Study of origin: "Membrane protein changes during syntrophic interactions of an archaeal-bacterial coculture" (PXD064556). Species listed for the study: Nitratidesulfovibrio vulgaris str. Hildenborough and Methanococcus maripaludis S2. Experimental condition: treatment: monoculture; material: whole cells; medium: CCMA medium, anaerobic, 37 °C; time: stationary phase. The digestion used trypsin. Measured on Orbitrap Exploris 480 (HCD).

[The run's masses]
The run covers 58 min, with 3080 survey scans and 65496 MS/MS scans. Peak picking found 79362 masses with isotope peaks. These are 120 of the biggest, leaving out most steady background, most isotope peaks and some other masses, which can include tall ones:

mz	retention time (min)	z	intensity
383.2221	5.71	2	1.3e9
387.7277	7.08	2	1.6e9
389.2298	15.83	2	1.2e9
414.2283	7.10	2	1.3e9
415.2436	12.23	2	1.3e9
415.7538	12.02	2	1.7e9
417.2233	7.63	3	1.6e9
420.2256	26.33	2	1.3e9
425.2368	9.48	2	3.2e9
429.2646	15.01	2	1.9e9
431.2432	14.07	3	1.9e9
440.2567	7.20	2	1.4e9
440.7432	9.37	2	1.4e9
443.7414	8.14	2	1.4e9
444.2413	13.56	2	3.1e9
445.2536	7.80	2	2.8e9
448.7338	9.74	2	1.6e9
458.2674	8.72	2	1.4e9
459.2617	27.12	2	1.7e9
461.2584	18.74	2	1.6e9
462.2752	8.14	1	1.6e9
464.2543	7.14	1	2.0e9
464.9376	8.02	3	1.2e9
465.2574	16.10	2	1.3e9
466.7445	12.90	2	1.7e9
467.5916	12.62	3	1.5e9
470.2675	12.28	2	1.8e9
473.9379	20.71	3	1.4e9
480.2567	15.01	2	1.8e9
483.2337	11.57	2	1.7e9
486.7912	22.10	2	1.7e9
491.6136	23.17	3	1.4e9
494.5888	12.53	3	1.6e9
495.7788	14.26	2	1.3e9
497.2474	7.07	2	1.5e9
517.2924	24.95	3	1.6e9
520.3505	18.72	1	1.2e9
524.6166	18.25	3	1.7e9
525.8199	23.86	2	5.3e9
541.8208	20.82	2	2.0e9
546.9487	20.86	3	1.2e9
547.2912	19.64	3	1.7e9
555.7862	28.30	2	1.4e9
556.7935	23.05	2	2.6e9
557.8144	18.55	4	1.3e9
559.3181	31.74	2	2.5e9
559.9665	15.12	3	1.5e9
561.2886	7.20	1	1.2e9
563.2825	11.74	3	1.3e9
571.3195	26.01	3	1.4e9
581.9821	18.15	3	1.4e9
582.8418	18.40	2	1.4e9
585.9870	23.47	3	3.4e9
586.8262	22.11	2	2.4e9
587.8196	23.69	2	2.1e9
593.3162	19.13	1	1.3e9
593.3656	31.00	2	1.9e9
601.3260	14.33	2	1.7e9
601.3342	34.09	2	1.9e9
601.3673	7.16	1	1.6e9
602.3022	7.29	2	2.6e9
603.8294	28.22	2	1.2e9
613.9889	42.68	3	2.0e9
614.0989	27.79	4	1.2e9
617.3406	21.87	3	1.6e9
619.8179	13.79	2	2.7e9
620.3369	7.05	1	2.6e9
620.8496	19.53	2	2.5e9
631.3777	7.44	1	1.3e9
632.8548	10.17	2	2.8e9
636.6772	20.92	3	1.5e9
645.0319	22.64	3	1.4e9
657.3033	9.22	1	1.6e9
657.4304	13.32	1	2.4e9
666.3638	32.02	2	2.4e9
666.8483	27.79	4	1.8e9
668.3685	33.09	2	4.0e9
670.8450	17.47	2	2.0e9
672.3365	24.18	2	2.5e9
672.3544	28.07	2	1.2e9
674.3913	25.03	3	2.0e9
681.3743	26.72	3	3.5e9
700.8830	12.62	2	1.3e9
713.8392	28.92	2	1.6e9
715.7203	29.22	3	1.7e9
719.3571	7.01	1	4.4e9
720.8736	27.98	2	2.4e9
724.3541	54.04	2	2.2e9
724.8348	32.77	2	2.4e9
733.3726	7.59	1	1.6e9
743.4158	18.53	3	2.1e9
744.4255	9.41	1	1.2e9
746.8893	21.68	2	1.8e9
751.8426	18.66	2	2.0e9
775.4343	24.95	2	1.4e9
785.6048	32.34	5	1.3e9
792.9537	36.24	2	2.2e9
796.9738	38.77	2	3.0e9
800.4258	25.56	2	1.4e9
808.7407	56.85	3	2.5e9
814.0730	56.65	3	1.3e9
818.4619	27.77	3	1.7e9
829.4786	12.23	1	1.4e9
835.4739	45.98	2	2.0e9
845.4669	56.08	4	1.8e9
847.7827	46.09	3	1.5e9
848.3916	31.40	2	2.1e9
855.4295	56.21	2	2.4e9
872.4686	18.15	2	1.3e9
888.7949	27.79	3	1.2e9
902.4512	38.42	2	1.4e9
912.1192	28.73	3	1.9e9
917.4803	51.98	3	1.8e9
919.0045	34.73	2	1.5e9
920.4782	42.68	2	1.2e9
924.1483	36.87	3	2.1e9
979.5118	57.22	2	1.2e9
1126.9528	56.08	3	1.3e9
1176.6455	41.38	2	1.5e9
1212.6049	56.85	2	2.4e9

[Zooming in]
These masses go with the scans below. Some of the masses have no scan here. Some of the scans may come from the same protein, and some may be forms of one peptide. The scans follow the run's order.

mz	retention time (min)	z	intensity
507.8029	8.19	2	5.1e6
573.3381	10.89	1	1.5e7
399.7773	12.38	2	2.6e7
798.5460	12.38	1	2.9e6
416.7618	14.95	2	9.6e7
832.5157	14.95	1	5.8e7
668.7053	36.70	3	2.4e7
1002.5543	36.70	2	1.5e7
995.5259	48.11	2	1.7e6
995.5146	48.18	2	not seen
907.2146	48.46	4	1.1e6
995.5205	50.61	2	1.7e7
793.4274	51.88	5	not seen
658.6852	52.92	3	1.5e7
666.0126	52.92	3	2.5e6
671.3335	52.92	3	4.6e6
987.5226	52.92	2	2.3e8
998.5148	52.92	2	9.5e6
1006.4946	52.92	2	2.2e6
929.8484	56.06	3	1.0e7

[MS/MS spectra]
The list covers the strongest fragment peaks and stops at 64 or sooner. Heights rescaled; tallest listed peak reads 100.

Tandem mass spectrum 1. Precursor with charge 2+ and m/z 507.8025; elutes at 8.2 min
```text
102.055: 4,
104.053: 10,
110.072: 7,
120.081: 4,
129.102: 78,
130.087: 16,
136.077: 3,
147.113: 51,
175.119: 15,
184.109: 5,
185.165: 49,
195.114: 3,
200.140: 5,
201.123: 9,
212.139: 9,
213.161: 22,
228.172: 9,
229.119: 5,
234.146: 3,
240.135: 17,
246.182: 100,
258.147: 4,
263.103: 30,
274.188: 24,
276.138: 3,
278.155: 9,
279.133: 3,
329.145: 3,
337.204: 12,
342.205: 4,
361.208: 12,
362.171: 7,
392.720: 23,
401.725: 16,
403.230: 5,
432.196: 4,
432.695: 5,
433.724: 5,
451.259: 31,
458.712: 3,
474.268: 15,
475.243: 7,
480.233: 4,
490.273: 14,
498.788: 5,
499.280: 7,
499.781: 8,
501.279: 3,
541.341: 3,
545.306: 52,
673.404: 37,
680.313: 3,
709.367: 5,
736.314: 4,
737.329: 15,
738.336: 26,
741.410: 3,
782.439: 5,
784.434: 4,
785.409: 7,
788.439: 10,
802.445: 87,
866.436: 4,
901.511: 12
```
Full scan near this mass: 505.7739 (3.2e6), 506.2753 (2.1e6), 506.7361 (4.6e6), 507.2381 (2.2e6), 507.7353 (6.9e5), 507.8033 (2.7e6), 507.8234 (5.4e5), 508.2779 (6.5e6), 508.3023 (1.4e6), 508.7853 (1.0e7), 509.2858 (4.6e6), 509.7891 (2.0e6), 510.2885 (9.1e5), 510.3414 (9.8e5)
Top candidate: IVEKAAEVR - 0.99
Assignments: 102.055 = imm(E), 175.119 = y1, 185.165 = a2, 200.140 = internal KA, 201.123 = internal VE-CO, 213.161 = b2, 229.119 = internal VE, 240.135 = internal EK-H2O, 258.147 = internal EK, 274.188 = y2, 337.204 = y6^2, 342.205 = b3, 392.720 = y7-H2O^2, 401.725 = y7^2, 403.230 = y3, 451.259 = y8^2, 474.268 = y4, 541.341 = b5, 545.306 = y5, 673.404 = y6, 741.410 = b7, 784.434 = y7-H2O, 785.409 = y7-NH3, 802.445 = y7, 901.511 = y8

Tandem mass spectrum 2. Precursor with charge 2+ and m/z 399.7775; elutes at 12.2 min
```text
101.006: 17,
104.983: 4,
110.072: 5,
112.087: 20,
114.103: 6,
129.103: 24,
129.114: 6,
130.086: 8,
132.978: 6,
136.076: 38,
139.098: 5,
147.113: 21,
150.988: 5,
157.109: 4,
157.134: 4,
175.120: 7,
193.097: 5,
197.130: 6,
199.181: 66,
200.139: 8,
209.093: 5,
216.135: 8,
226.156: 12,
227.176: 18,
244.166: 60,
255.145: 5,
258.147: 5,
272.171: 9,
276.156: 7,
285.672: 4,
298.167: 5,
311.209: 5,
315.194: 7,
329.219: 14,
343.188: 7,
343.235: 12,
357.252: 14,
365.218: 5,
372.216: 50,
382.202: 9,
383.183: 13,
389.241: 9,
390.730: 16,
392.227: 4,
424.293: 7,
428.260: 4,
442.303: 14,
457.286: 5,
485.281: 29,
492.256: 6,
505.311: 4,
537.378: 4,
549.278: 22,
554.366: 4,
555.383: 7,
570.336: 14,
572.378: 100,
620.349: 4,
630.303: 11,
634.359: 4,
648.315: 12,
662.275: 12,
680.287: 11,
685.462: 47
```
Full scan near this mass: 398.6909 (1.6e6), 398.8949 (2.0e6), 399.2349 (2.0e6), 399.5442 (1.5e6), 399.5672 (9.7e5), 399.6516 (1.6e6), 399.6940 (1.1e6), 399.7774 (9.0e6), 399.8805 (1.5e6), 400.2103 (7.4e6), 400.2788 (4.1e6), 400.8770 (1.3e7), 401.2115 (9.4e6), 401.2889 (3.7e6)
Top candidate: LLSKLPK - 0.95
Assignments: 129.103 = y1-H2O, 130.086 = y1-NH3, 147.113 = y1, 199.181 = a2, 216.135 = internal SK, 226.156 = y2-H2O, 227.176 = b2, 244.166 = y2, 311.209 = internal LSK-H2O, 329.219 = internal LSK, 343.235 = y6^2, 357.252 = y3, 424.293 = b4-H2O, 442.303 = b4, 537.378 = b5-H2O, 554.366 = y5-H2O, 555.383 = b5, 572.378 = y5, 685.462 = y6

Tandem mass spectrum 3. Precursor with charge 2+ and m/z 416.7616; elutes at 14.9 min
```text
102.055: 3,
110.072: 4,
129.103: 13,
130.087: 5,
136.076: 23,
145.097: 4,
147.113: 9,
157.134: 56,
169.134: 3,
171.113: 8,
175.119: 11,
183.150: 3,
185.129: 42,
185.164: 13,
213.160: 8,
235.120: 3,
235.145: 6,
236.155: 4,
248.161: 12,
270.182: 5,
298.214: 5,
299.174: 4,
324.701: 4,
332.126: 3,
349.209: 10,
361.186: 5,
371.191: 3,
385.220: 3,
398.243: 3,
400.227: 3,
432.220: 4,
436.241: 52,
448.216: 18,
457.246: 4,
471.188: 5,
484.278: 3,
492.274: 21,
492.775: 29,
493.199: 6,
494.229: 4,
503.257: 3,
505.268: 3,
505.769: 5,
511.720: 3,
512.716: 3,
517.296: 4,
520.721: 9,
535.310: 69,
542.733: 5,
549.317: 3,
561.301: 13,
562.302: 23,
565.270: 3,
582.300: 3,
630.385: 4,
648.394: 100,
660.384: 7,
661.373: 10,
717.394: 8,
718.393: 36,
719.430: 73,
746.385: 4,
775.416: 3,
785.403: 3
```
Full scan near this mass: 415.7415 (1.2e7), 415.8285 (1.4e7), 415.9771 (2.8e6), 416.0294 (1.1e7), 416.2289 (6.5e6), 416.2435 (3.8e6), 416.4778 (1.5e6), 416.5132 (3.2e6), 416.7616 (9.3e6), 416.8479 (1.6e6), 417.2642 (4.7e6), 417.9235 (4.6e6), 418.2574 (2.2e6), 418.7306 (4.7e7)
Top candidate: LAIVSTTK - 0.99
Assignments: 129.103 = y1-H2O, 130.087 = y1-NH3, 147.113 = y1, 157.134 = a2, 185.129 = b2, 185.164 = internal IV-CO, 213.160 = internal IV, 248.161 = y2, 298.214 = b3, 324.701 = y6^2, 349.209 = y3, 436.241 = y4, 517.296 = y5-H2O, 535.310 = y5, 630.385 = y6-H2O, 648.394 = y6, 719.430 = y7

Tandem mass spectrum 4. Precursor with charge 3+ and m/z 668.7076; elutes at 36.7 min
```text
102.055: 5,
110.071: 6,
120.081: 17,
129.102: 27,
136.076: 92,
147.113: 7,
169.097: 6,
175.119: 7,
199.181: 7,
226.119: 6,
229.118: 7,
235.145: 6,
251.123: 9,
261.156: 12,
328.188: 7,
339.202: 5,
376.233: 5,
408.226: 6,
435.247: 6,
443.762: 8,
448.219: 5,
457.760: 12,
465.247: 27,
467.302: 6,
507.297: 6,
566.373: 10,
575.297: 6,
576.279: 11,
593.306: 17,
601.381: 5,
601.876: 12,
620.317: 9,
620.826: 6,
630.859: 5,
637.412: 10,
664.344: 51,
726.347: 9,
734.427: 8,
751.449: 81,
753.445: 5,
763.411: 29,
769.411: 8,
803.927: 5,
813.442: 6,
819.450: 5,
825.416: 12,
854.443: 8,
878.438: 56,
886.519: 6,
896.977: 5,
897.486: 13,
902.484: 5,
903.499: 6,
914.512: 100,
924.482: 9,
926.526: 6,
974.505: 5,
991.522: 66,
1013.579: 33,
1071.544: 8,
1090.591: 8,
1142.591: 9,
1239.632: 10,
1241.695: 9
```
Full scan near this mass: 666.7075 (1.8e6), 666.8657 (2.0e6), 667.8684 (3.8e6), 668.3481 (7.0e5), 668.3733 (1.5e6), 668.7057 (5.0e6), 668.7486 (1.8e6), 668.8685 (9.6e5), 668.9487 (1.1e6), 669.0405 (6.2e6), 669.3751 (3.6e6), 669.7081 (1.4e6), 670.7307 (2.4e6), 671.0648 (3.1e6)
Top candidate: KPQIVANYVLDVAQGFNK - 0.50; else KPQLVANYVLDVAQGFNK - 0.50
Mass alone cannot separate the I and L versions.
Assignments (best match): 120.081 = imm(F), 129.102 = y1-H2O, 136.076 = imm(Y), 147.113 = y1, 169.097 = b3-NH3^2, 226.119 = internal PQ, 229.118 = internal LD, 261.156 = y2, 328.188 = internal VLD, 339.202 = internal PQI, 376.233 = b7^2, 408.226 = y3, 448.219 = y4-NH3, 457.760 = b8^2, 465.247 = y4, 467.302 = b4, 507.297 = b9^2, 566.373 = b5, 576.279 = y5-NH3, 593.306 = y5, 637.412 = b6, 664.344 = y6, 734.427 = b7-NH3, 751.449 = b7, 763.411 = y7, 769.411 = y14^2, 878.438 = y8, 886.519 = a8, 897.486 = b8-NH3, 914.512 = b8, 974.505 = y9-NH3, 991.522 = y9, 1013.579 = b9, 1090.591 = y10, 1241.695 = b11

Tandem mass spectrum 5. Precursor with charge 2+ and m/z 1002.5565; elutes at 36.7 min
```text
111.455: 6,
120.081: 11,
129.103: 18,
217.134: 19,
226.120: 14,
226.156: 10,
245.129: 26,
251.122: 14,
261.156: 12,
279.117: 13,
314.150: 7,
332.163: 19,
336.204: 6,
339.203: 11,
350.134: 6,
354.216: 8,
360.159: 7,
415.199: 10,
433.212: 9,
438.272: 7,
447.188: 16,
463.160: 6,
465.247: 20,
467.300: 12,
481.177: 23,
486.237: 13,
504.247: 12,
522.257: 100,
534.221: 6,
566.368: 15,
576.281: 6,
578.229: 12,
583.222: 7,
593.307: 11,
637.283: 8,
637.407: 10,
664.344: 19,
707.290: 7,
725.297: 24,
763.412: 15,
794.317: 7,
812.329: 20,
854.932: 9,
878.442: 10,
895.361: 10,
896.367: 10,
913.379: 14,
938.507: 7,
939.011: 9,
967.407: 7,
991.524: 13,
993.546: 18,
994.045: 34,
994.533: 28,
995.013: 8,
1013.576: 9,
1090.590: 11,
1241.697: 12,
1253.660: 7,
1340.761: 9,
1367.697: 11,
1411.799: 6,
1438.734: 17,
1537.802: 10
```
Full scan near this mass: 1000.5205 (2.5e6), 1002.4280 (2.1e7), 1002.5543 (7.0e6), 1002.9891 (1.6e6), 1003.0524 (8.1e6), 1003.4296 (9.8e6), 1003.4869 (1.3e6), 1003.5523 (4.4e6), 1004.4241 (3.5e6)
Top candidate: KPQIVANYVLDVAQGFNK - 0.50; else KPQLVANYVLDVAQGFNK - 0.50
Mass alone cannot separate the I and L versions.
Assignments (best match): 120.081 = imm(F), 129.103 = y1-H2O, 226.156 = b2, 261.156 = y2, 336.204 = b3-H2O, 339.203 = internal PQI, 354.216 = b3, 438.272 = internal PQIV, 465.247 = y4, 467.300 = b4, 566.368 = b5, 576.281 = y5-NH3, 593.307 = y5, 637.407 = b6, 664.344 = y6, 763.412 = y7, 878.442 = y8, 938.507 = y17^2, 939.011 = y17^2+i, 991.524 = y9, 993.546 = prec-H2O^2, 994.045 = prec-NH3^2, 1013.576 = b9, 1090.590 = y10, 1241.697 = b11, 1253.660 = y11, 1340.761 = b12, 1367.697 = y12, 1411.799 = b13, 1438.734 = y13, 1537.802 = y14

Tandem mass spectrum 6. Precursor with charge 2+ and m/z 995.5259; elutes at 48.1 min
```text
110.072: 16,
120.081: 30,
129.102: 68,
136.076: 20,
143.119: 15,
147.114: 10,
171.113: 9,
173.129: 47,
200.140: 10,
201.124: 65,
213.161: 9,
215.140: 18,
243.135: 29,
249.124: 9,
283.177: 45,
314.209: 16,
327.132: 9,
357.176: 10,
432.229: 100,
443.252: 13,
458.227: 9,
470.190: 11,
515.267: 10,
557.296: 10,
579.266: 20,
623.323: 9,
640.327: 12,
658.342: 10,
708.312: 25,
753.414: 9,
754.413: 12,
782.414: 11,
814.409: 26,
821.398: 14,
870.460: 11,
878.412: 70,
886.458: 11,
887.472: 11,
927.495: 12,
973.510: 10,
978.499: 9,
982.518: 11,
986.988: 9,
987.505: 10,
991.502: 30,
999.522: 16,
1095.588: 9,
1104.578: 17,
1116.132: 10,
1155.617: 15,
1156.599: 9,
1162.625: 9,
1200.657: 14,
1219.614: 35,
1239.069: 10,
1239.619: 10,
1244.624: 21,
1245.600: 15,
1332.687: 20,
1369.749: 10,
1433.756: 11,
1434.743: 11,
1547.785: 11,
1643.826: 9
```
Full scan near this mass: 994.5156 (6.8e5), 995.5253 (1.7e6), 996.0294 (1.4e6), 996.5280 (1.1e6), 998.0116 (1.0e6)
Top candidate: TVLENTLDLLGIEM[Oxidation]PGKM - 0.90
Assignments: 143.119 = internal LG-CO, 171.113 = internal LG, 173.129 = a2, 201.124 = b2, 213.161 = internal VL, 215.140 = internal TL, 243.135 = internal LE, 283.177 = internal PGK, 314.209 = b3, 357.176 = internal LEN, 432.229 = y4, 443.252 = b4, 458.227 = internal LENT, 515.267 = y5-CH4SO, 557.296 = b5, 579.266 = y5, 640.327 = b6-H2O, 658.342 = b6, 708.312 = y6, 753.414 = b7-H2O, 821.398 = y7, 878.412 = y8, 886.458 = b8, 927.495 = y9-CH4SO, 982.518 = b9-NH3, 991.502 = y9, 1095.588 = b10-NH3, 1104.578 = y10, 1155.617 = y11-CH4SO, 1219.614 = y11, 1332.687 = y12, 1369.749 = y13-CH4SO, 1433.756 = y13, 1547.785 = y14

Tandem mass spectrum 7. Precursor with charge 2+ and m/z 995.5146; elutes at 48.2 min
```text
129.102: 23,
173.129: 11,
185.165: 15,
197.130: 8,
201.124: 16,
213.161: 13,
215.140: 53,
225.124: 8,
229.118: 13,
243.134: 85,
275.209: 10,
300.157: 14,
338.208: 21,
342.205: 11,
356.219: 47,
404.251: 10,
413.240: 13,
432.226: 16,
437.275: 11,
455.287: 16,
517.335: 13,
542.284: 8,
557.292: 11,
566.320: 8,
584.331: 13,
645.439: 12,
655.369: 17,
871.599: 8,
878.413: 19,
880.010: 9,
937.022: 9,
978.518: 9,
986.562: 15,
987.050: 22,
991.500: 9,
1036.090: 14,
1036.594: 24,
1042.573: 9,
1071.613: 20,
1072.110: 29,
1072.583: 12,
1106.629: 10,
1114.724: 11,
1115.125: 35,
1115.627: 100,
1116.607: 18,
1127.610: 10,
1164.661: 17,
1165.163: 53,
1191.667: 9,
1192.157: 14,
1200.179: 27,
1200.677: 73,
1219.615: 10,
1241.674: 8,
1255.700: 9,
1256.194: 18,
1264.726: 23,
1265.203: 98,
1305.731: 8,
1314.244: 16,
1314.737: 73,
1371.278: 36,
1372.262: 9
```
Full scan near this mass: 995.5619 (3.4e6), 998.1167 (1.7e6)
Same precursor as scan 6 and at about the same time. The peaks in common include scan 6's b2, b5, y4, y8, y9 and y11.
Top candidate: TVLENTLDLLGIEM[Oxidation]PGKM - 0.90
Assignments: 173.129 = a2, 201.124 = b2, 432.226 = y4, 557.292 = b5, 878.413 = y8, 991.500 = y9, 1219.615 = y11, 1264.726 = b12-H2O

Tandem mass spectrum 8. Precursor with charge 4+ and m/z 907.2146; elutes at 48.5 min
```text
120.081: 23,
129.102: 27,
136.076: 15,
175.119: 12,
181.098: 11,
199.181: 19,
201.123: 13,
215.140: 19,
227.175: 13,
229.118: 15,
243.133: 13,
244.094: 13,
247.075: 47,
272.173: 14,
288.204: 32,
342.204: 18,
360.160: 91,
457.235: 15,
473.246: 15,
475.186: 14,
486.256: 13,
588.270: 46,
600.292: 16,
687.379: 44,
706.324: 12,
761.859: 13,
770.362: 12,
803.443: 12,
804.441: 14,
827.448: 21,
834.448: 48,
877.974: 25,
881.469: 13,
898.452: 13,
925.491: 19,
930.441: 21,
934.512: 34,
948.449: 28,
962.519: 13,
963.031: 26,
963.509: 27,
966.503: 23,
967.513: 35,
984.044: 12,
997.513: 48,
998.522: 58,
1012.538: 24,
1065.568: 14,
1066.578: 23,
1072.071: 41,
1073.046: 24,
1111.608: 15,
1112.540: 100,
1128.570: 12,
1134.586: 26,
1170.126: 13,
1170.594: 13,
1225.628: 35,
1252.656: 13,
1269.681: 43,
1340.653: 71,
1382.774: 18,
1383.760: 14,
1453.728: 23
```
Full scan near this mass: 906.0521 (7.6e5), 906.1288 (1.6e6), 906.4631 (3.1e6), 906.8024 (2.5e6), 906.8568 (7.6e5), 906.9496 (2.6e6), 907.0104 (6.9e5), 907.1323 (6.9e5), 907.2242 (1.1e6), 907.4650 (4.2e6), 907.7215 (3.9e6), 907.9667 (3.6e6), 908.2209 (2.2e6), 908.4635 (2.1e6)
Top candidate: ILENVENISNEN[Deamidated]LFAYDMNENEKTIVKLLSK - 0.20; else ILENVENISN[Deamidated]ENLFAYDMNENEKTIVKLLSK - 0.20; else ILENVEN[Deamidated]ISNENLFAYDMNENEKTIVKLLSK - 0.05; else ILENVENISNENLFAYDMNENEKTIVKLLSK at M+1 - 0.05; else something else - 0.50
Assignments (best match): 120.081 = imm(F), 129.102 = y1-H2O, 136.076 = imm(Y), 199.181 = a2, 227.175 = b2, 881.469 = y15^2, 925.491 = b8, 998.522 = y17^2, 1012.538 = b9, 1072.071 = y18^2

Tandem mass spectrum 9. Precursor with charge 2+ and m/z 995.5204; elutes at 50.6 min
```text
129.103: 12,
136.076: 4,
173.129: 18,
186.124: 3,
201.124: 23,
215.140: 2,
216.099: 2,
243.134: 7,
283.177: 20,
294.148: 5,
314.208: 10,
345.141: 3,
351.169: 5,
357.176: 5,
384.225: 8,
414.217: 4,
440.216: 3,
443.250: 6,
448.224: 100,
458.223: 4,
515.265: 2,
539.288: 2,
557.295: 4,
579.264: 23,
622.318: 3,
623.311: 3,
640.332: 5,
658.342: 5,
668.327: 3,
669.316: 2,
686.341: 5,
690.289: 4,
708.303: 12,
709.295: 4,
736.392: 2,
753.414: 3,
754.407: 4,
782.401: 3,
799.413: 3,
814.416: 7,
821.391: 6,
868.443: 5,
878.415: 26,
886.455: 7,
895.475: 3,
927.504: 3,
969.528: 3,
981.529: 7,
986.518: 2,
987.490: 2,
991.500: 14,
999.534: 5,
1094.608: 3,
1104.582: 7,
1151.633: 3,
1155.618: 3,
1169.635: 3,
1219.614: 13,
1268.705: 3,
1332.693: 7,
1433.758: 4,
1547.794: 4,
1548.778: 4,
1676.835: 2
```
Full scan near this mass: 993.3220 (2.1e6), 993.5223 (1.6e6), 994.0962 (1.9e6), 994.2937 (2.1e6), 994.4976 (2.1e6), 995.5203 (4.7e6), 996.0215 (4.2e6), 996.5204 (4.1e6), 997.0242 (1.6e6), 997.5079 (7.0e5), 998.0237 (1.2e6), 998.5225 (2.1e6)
The same precursor as scan 6, but 2 min later. A modification may sit on another residue here, which would move the fragments between the two sites. Recurring here: scan 6's y7, y8, y9, y10, y11, y12, y13 and y14.
Top candidate: TVLENTLDLLGIEMPGKM[Oxidation] - 0.99
Assignments: 173.129 = a2, 186.124 = internal GK, 201.124 = b2, 215.140 = internal TL, 216.099 = internal NT, 243.134 = internal LE, 283.177 = internal PGK, 294.148 = y2, 314.208 = b3, 345.141 = internal ENT, 351.169 = y3, 357.176 = internal LEN, 384.225 = y4-CH4SO, 414.217 = internal MPGK, 443.250 = b4, 448.224 = y4, 458.223 = internal LENT, 515.265 = y5-CH4SO, 539.288 = b5-H2O, 557.295 = b5, 579.264 = y5, 640.332 = b6-H2O, 658.342 = b6, 690.289 = y6-H2O, 708.303 = y6, 753.414 = b7-H2O, 754.407 = b7-NH3, 814.416 = y8-CH4SO, 821.391 = y7, 868.443 = b8-H2O, 878.415 = y8, 886.455 = b8, 927.504 = y9-CH4SO, 981.529 = b9-H2O, 986.518 = prec-H2O^2, 991.500 = y9, 999.534 = b9, 1094.608 = b10-H2O, 1104.582 = y10, 1151.633 = b11-H2O, 1155.618 = y11-CH4SO, 1169.635 = b11, 1219.614 = y11, 1332.693 = y12, 1433.758 = y13, 1547.794 = y14, 1676.835 = y15

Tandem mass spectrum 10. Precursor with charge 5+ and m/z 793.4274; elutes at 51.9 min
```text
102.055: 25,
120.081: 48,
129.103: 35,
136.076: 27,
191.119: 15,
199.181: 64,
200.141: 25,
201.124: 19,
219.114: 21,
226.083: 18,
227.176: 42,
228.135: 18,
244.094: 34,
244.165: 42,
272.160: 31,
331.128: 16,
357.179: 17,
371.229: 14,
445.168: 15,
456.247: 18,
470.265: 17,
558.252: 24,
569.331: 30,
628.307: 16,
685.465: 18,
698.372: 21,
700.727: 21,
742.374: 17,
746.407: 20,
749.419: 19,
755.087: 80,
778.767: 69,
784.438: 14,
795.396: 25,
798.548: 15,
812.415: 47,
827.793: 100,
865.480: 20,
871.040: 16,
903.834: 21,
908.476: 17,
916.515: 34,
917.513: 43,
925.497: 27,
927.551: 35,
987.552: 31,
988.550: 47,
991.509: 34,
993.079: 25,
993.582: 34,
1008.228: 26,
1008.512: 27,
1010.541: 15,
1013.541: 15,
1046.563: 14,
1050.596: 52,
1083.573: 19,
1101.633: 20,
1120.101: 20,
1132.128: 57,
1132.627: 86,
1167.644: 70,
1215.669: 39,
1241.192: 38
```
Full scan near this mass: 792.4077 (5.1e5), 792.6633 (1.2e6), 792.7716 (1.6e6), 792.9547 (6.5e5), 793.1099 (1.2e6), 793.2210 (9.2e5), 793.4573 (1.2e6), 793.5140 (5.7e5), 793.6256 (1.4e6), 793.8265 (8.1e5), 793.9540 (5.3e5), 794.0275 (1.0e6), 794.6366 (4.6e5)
Compared with scan 2, the neutral mass is about 3164.56 Da heavier. Recurring here: that scan's b2, y2 and y6.
Top candidate: ILENVENISNENLFAYDMNENEKTIVKLLSKLPK - 0.90
Assignments: 102.055 = imm(E), 120.081 = imm(F), 129.103 = y1-H2O, 136.076 = imm(Y), 191.119 = internal FA-CO, 199.181 = a2, 200.141 = internal NI-CO, 219.114 = internal FA, 226.083 = internal EN-H2O, 227.176 = b2, 228.135 = internal NI, 244.094 = internal EN, 244.165 = y2, 331.128 = internal SNE, 357.179 = internal LEN, 445.168 = internal SNEN, 456.247 = internal LENV, 470.265 = b4, 569.331 = b5, 685.465 = y6, 698.372 = b6, 700.727 = y18^3, 755.087 = y19^3, 778.767 = y20^3, 795.396 = b7-NH3, 798.548 = y7, 812.415 = b7, 827.793 = y21^3, 865.480 = y22^3, 908.476 = b8-NH3, 925.497 = b8, 927.551 = y16^2, 993.079 = y17^2, 993.582 = y17^2+i, 1013.541 = y26^3, 1050.596 = y18^2, 1132.128 = y19^2, 1132.627 = y19^2+i, 1167.644 = y20^2, 1241.192 = y21^2
Likely also present: TVAVNLAGIEGTLAAGK, 2+, precursor 792.95. Ions: 201.124 = b2, 272.160 = b3, 371.229 = b4, 746.407 = y8, 916.515 = y10, 987.552 = y11

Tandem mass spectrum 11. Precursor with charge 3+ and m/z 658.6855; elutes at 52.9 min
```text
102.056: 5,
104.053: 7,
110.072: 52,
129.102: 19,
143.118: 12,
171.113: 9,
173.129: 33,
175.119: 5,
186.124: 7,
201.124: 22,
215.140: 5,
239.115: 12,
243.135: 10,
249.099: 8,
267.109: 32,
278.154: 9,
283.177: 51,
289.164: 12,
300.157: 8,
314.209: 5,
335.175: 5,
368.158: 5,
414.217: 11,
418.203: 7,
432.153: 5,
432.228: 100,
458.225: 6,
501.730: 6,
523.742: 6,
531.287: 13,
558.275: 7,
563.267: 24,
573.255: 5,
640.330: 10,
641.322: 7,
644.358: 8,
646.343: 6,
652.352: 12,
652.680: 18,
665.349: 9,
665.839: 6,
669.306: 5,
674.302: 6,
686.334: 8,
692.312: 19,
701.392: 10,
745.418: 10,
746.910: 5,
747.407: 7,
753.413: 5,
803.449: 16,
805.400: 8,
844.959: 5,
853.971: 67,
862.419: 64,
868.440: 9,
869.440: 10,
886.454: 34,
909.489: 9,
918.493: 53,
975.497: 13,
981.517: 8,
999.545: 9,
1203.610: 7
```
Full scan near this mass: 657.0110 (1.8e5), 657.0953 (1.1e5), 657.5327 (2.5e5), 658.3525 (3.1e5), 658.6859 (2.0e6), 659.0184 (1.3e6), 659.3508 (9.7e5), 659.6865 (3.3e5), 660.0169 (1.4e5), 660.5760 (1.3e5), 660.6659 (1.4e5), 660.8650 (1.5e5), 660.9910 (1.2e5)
Against scan 7, this peptide measures about 15.98 Da lighter. Recurring here: that scan's b2 and y4. Shifted by that mass: that scan's y8 to 862.419, y11 to 1203.610.
Top candidate: TVLENTLDLLGIEMPGKM - 0.99
Assignments: 102.056 = imm(E), 104.053 = imm(M), 143.118 = internal LG-CO, 171.113 = internal LG, 173.129 = a2, 186.124 = internal GK, 201.124 = b2, 215.140 = internal TL, 243.135 = internal LE, 278.154 = y2, 283.177 = internal PGK, 300.157 = internal GIE, 314.209 = b3, 335.175 = y3, 414.217 = y4-H2O, 432.228 = y4, 458.225 = internal LENT, 563.267 = y5, 640.330 = b6-H2O, 641.322 = b6-NH3, 652.680 = prec-H2O^3, 674.302 = y6-H2O, 692.312 = y6, 753.413 = b7-H2O, 805.400 = y7, 862.419 = y8, 868.440 = b8-H2O, 869.440 = b8-H2O+i, 886.454 = b8, 975.497 = y9, 981.517 = b9-H2O, 999.545 = b9, 1203.610 = y11

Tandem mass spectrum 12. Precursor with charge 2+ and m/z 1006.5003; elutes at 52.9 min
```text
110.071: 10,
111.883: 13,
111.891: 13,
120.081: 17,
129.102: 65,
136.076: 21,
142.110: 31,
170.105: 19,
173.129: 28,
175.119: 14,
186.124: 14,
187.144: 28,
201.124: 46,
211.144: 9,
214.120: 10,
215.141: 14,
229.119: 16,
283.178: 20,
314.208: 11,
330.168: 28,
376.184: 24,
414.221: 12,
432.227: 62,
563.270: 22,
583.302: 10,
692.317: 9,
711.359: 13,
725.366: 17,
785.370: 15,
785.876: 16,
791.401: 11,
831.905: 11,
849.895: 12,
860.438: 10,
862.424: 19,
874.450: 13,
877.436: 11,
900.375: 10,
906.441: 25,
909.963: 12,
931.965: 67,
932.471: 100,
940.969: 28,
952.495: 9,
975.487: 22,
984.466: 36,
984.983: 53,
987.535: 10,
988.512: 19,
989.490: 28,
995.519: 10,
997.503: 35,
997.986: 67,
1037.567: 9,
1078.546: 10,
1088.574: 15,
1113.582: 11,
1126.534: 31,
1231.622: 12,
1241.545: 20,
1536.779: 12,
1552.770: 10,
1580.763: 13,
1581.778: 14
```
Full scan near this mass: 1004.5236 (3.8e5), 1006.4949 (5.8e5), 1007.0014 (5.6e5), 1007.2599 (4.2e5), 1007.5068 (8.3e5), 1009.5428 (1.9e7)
Compared with scan 11, the neutral mass is about 37.95 Da heavier. Recurring here: that scan's b2, b3, y4, y5, y6, y8 and y9. Shifted by that mass: that scan's y11 to 1241.545.
Top candidate: TVLENTLDLLGIEMPGKM and a potassium ion in place of a proton (+37.956 Da), position not fixed by the fragments - 0.90
Assignments: 173.129 = a2, 201.124 = b2, 283.178 = internal PGK, 314.208 = b3, 432.227 = y4, 563.270 = y5, 692.317 = y6, 785.370 = y14^2, 785.876 = y14^2+i, 849.895 = y15^2, 862.424 = y8, 906.441 = y16^2, 931.965 = b17^2, 932.471 = b17^2+i, 975.487 = y9, 997.503 = prec-H2O^2, 997.986 = prec-NH3^2, 1088.574 = y10, 1241.545 = y11, 1552.770 = a14, 1580.763 = b14, 1581.778 = b14+i

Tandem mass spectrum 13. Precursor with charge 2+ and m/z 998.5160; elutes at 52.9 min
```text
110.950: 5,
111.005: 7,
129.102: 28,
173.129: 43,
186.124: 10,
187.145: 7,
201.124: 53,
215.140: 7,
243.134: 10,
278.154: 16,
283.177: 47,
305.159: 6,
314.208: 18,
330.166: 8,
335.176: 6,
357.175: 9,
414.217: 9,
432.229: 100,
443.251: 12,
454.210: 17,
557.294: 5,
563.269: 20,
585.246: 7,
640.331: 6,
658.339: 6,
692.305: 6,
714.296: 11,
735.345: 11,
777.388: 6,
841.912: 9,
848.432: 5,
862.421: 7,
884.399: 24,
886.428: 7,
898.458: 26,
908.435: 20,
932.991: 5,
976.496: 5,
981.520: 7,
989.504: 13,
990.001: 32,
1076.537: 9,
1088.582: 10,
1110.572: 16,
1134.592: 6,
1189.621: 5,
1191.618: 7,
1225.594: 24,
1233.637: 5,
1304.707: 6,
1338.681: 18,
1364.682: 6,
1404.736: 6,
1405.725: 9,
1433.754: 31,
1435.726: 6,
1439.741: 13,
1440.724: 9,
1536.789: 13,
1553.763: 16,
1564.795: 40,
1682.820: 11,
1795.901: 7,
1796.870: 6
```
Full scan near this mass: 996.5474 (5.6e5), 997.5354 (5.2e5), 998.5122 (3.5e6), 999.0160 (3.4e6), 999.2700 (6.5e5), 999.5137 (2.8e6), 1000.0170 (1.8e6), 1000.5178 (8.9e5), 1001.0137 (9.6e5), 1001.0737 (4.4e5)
Compared with scan 11, this peptide measures about 21.98 Da heavier. The peaks in common include that scan's b2, b3, y2, y3, y4, y5, y6 and y8. Shifted by that mass: that scan's b8 to 908.435, y11 to 1225.594.
Top candidate: TVLENTLDLLGIEMPGKM + a sodium ion in place of a proton (+21.982 Da) (site open) - 0.90
Assignments: 173.129 = a2, 186.124 = internal GK, 187.145 = internal TL-CO, 201.124 = b2, 215.140 = internal TL, 243.134 = internal LE, 278.154 = y2, 283.177 = internal PGK, 314.208 = b3, 335.176 = y3, 357.175 = internal LEN, 414.217 = y4-H2O, 432.229 = y4, 443.251 = b4, 557.294 = b5, 563.269 = y5, 640.331 = b6-H2O, 658.339 = b6, 692.305 = y6, 777.388 = y14^2, 841.912 = y15^2, 862.421 = y8, 898.458 = y16^2, 908.435 = b8, 989.504 = prec-H2O^2, 990.001 = prec-NH3^2, 1088.582 = y10, 1191.618 = b11, 1225.594 = y11, 1304.707 = b12, 1338.681 = y12, 1433.754 = b13, 1439.741 = y13, 1536.789 = a14, 1553.763 = y14, 1564.795 = b14, 1682.820 = y15, 1795.901 = y16

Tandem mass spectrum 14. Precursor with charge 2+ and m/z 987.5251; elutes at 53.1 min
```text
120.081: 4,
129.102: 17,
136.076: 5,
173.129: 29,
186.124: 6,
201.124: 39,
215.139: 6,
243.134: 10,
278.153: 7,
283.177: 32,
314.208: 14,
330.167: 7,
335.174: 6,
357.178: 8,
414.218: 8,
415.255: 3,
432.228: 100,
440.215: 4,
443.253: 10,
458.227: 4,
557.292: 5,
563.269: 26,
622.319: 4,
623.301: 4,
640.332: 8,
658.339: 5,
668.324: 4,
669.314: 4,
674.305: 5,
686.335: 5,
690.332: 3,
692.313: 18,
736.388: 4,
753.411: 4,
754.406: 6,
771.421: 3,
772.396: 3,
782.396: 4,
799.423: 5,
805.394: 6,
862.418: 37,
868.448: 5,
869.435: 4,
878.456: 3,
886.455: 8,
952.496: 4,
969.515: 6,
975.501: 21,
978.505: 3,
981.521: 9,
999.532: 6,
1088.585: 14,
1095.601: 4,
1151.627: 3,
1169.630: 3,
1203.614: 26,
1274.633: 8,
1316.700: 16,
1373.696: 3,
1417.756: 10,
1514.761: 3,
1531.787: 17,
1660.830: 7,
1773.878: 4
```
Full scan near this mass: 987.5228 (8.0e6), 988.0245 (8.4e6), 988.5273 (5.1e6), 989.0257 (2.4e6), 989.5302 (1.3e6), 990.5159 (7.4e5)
The same neutral mass as scan 11, at another charge and at about the same time. The peaks in common include that scan's y3, y4, y5, y6, y7, y8, y9 and y11.
Top candidate: TVLENTLDLLGIEMPGKM - 0.99
Assignments: 173.129 = a2, 186.124 = internal GK, 201.124 = b2, 215.139 = internal TL, 243.134 = internal LE, 278.153 = y2, 283.177 = internal PGK, 314.208 = b3, 330.167 = internal TLD, 335.174 = y3, 357.178 = internal LEN, 414.218 = y4-H2O, 415.255 = a4, 432.228 = y4, 443.253 = b4, 458.227 = internal LENT, 557.292 = b5, 563.269 = y5, 640.332 = b6-H2O, 658.339 = b6, 674.305 = y6-H2O, 692.313 = y6, 753.411 = b7-H2O, 754.406 = b7-NH3, 771.421 = b7, 805.394 = y7, 862.418 = y8, 868.448 = b8-H2O, 869.435 = b8-NH3, 878.456 = y16-H2O^2, 886.455 = b8, 975.501 = y9, 978.505 = prec-H2O^2, 981.521 = b9-H2O, 999.532 = b9, 1088.585 = y10, 1095.601 = b10-NH3, 1151.627 = b11-H2O, 1169.630 = b11, 1203.614 = y11, 1316.700 = y12, 1417.756 = y13, 1514.761 = y14-NH3, 1531.787 = y14, 1660.830 = y15

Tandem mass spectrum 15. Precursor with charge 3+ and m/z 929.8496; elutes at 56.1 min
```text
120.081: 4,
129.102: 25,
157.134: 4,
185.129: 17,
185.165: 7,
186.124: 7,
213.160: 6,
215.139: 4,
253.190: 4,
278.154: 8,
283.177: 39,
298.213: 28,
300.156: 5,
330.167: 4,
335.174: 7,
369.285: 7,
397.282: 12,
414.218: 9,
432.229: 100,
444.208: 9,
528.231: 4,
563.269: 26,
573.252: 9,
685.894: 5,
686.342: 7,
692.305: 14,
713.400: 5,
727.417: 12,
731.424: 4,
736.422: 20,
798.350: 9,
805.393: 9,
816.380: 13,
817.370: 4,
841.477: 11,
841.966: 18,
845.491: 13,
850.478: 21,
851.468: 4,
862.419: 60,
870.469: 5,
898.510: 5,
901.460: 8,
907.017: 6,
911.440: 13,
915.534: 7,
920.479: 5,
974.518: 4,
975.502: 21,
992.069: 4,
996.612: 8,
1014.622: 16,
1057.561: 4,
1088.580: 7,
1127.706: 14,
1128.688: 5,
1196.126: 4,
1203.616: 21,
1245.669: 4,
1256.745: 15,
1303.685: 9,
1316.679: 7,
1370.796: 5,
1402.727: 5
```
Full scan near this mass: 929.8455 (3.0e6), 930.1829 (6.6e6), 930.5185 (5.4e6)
Compared with scan 14, this peptide measures about 813.49 Da heavier. Recurring here: scan 14's y5, y6, y7, y8, y9, y10, y11 and y12. Moved by the same mass: scan 14's b2 to 1014.622 (b10 here), b3 to 1127.706 (b11 here), b4 to 1256.745 (b12 here), b5 to 1370.796 (b13 here).
Top candidate: LAIVSTTKTVLENTLDLLGIEMPGKM - 0.99
Assignments: 157.134 = a2, 185.129 = b2, 185.165 = internal IV-CO, 186.124 = internal GK, 213.160 = internal IV, 215.139 = internal TL, 278.154 = y2, 283.177 = internal PGK, 298.213 = b3, 300.156 = internal GIE, 330.167 = internal TLD, 335.174 = y3, 369.285 = a4, 397.282 = b4, 414.218 = y4-H2O, 432.229 = y4, 444.208 = internal NTLD, 563.269 = y5, 685.894 = b13^2, 692.305 = y6, 727.417 = b14-H2O^2, 736.422 = b14^2, 805.393 = y7, 841.477 = b16-H2O^2, 841.966 = b16-NH3^2, 850.478 = b16^2, 862.419 = y8, 898.510 = b9-NH3, 907.017 = b17^2, 975.502 = y9, 992.069 = b19^2, 996.612 = b10-H2O, 1014.622 = b10, 1088.580 = y10, 1127.706 = b11, 1196.126 = y22^2, 1203.616 = y11, 1245.669 = y23^2, 1256.745 = b12, 1316.679 = y12, 1370.796 = b13

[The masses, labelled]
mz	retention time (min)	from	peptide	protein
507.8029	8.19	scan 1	IVEKAAEVR	argS
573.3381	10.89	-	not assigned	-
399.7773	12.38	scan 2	LLSKLPK	argS
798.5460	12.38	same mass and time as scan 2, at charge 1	LLSKLPK	argS
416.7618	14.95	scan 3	LAIVSTTK	argS
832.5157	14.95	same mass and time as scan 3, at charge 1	LAIVSTTK	argS
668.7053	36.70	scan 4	KPQIVANYVLDVAQGFNK (I or L uncertain)	argS
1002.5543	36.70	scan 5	KPQIVANYVLDVAQGFNK (I or L uncertain)	argS
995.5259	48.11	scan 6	TVLENTLDLLGIEM[Oxidation]PGKM	argS
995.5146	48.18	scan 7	TVLENTLDLLGIEM[Oxidation]PGKM	argS
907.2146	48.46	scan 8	ILENVENISNEN[Deamidated]LFAYDMNENEKTIVKLLSK (only a guess)	argS, if the peptide is right
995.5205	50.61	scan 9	TVLENTLDLLGIEMPGKM[Oxidation]	argS
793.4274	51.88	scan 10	ILENVENISNENLFAYDMNENEKTIVKLLSKLPK	argS
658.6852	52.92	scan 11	TVLENTLDLLGIEMPGKM	argS
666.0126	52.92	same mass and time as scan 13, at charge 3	TVLENTLDLLGIEMPGKM, carrying a sodium ion in place of a proton (+21.982 Da) at an undetermined site	argS
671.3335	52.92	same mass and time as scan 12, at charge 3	TVLENTLDLLGIEMPGKM, carrying a potassium ion in place of a proton (+37.956 Da) at an undetermined site	argS
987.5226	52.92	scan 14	TVLENTLDLLGIEMPGKM	argS
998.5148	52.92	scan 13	TVLENTLDLLGIEMPGKM + a sodium ion in place of a proton (+21.982 Da) (site open)	argS
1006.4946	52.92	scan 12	TVLENTLDLLGIEMPGKM with a potassium ion in place of a proton (+37.956 Da); the site is not settled	argS
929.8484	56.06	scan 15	LAIVSTTKTVLENTLDLLGIEMPGKM	argS

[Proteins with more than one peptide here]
- Scans 1, 2, 3, 4, 5, 6, 7, 9, 10, 11, 12, 13, 14 and 15: 7 peptides of Arginine--tRNA ligase (argS, Q6LYG5). These scans cover residues 461-521 and 541-566 of its 566 residues. Scan 8 may belong here too.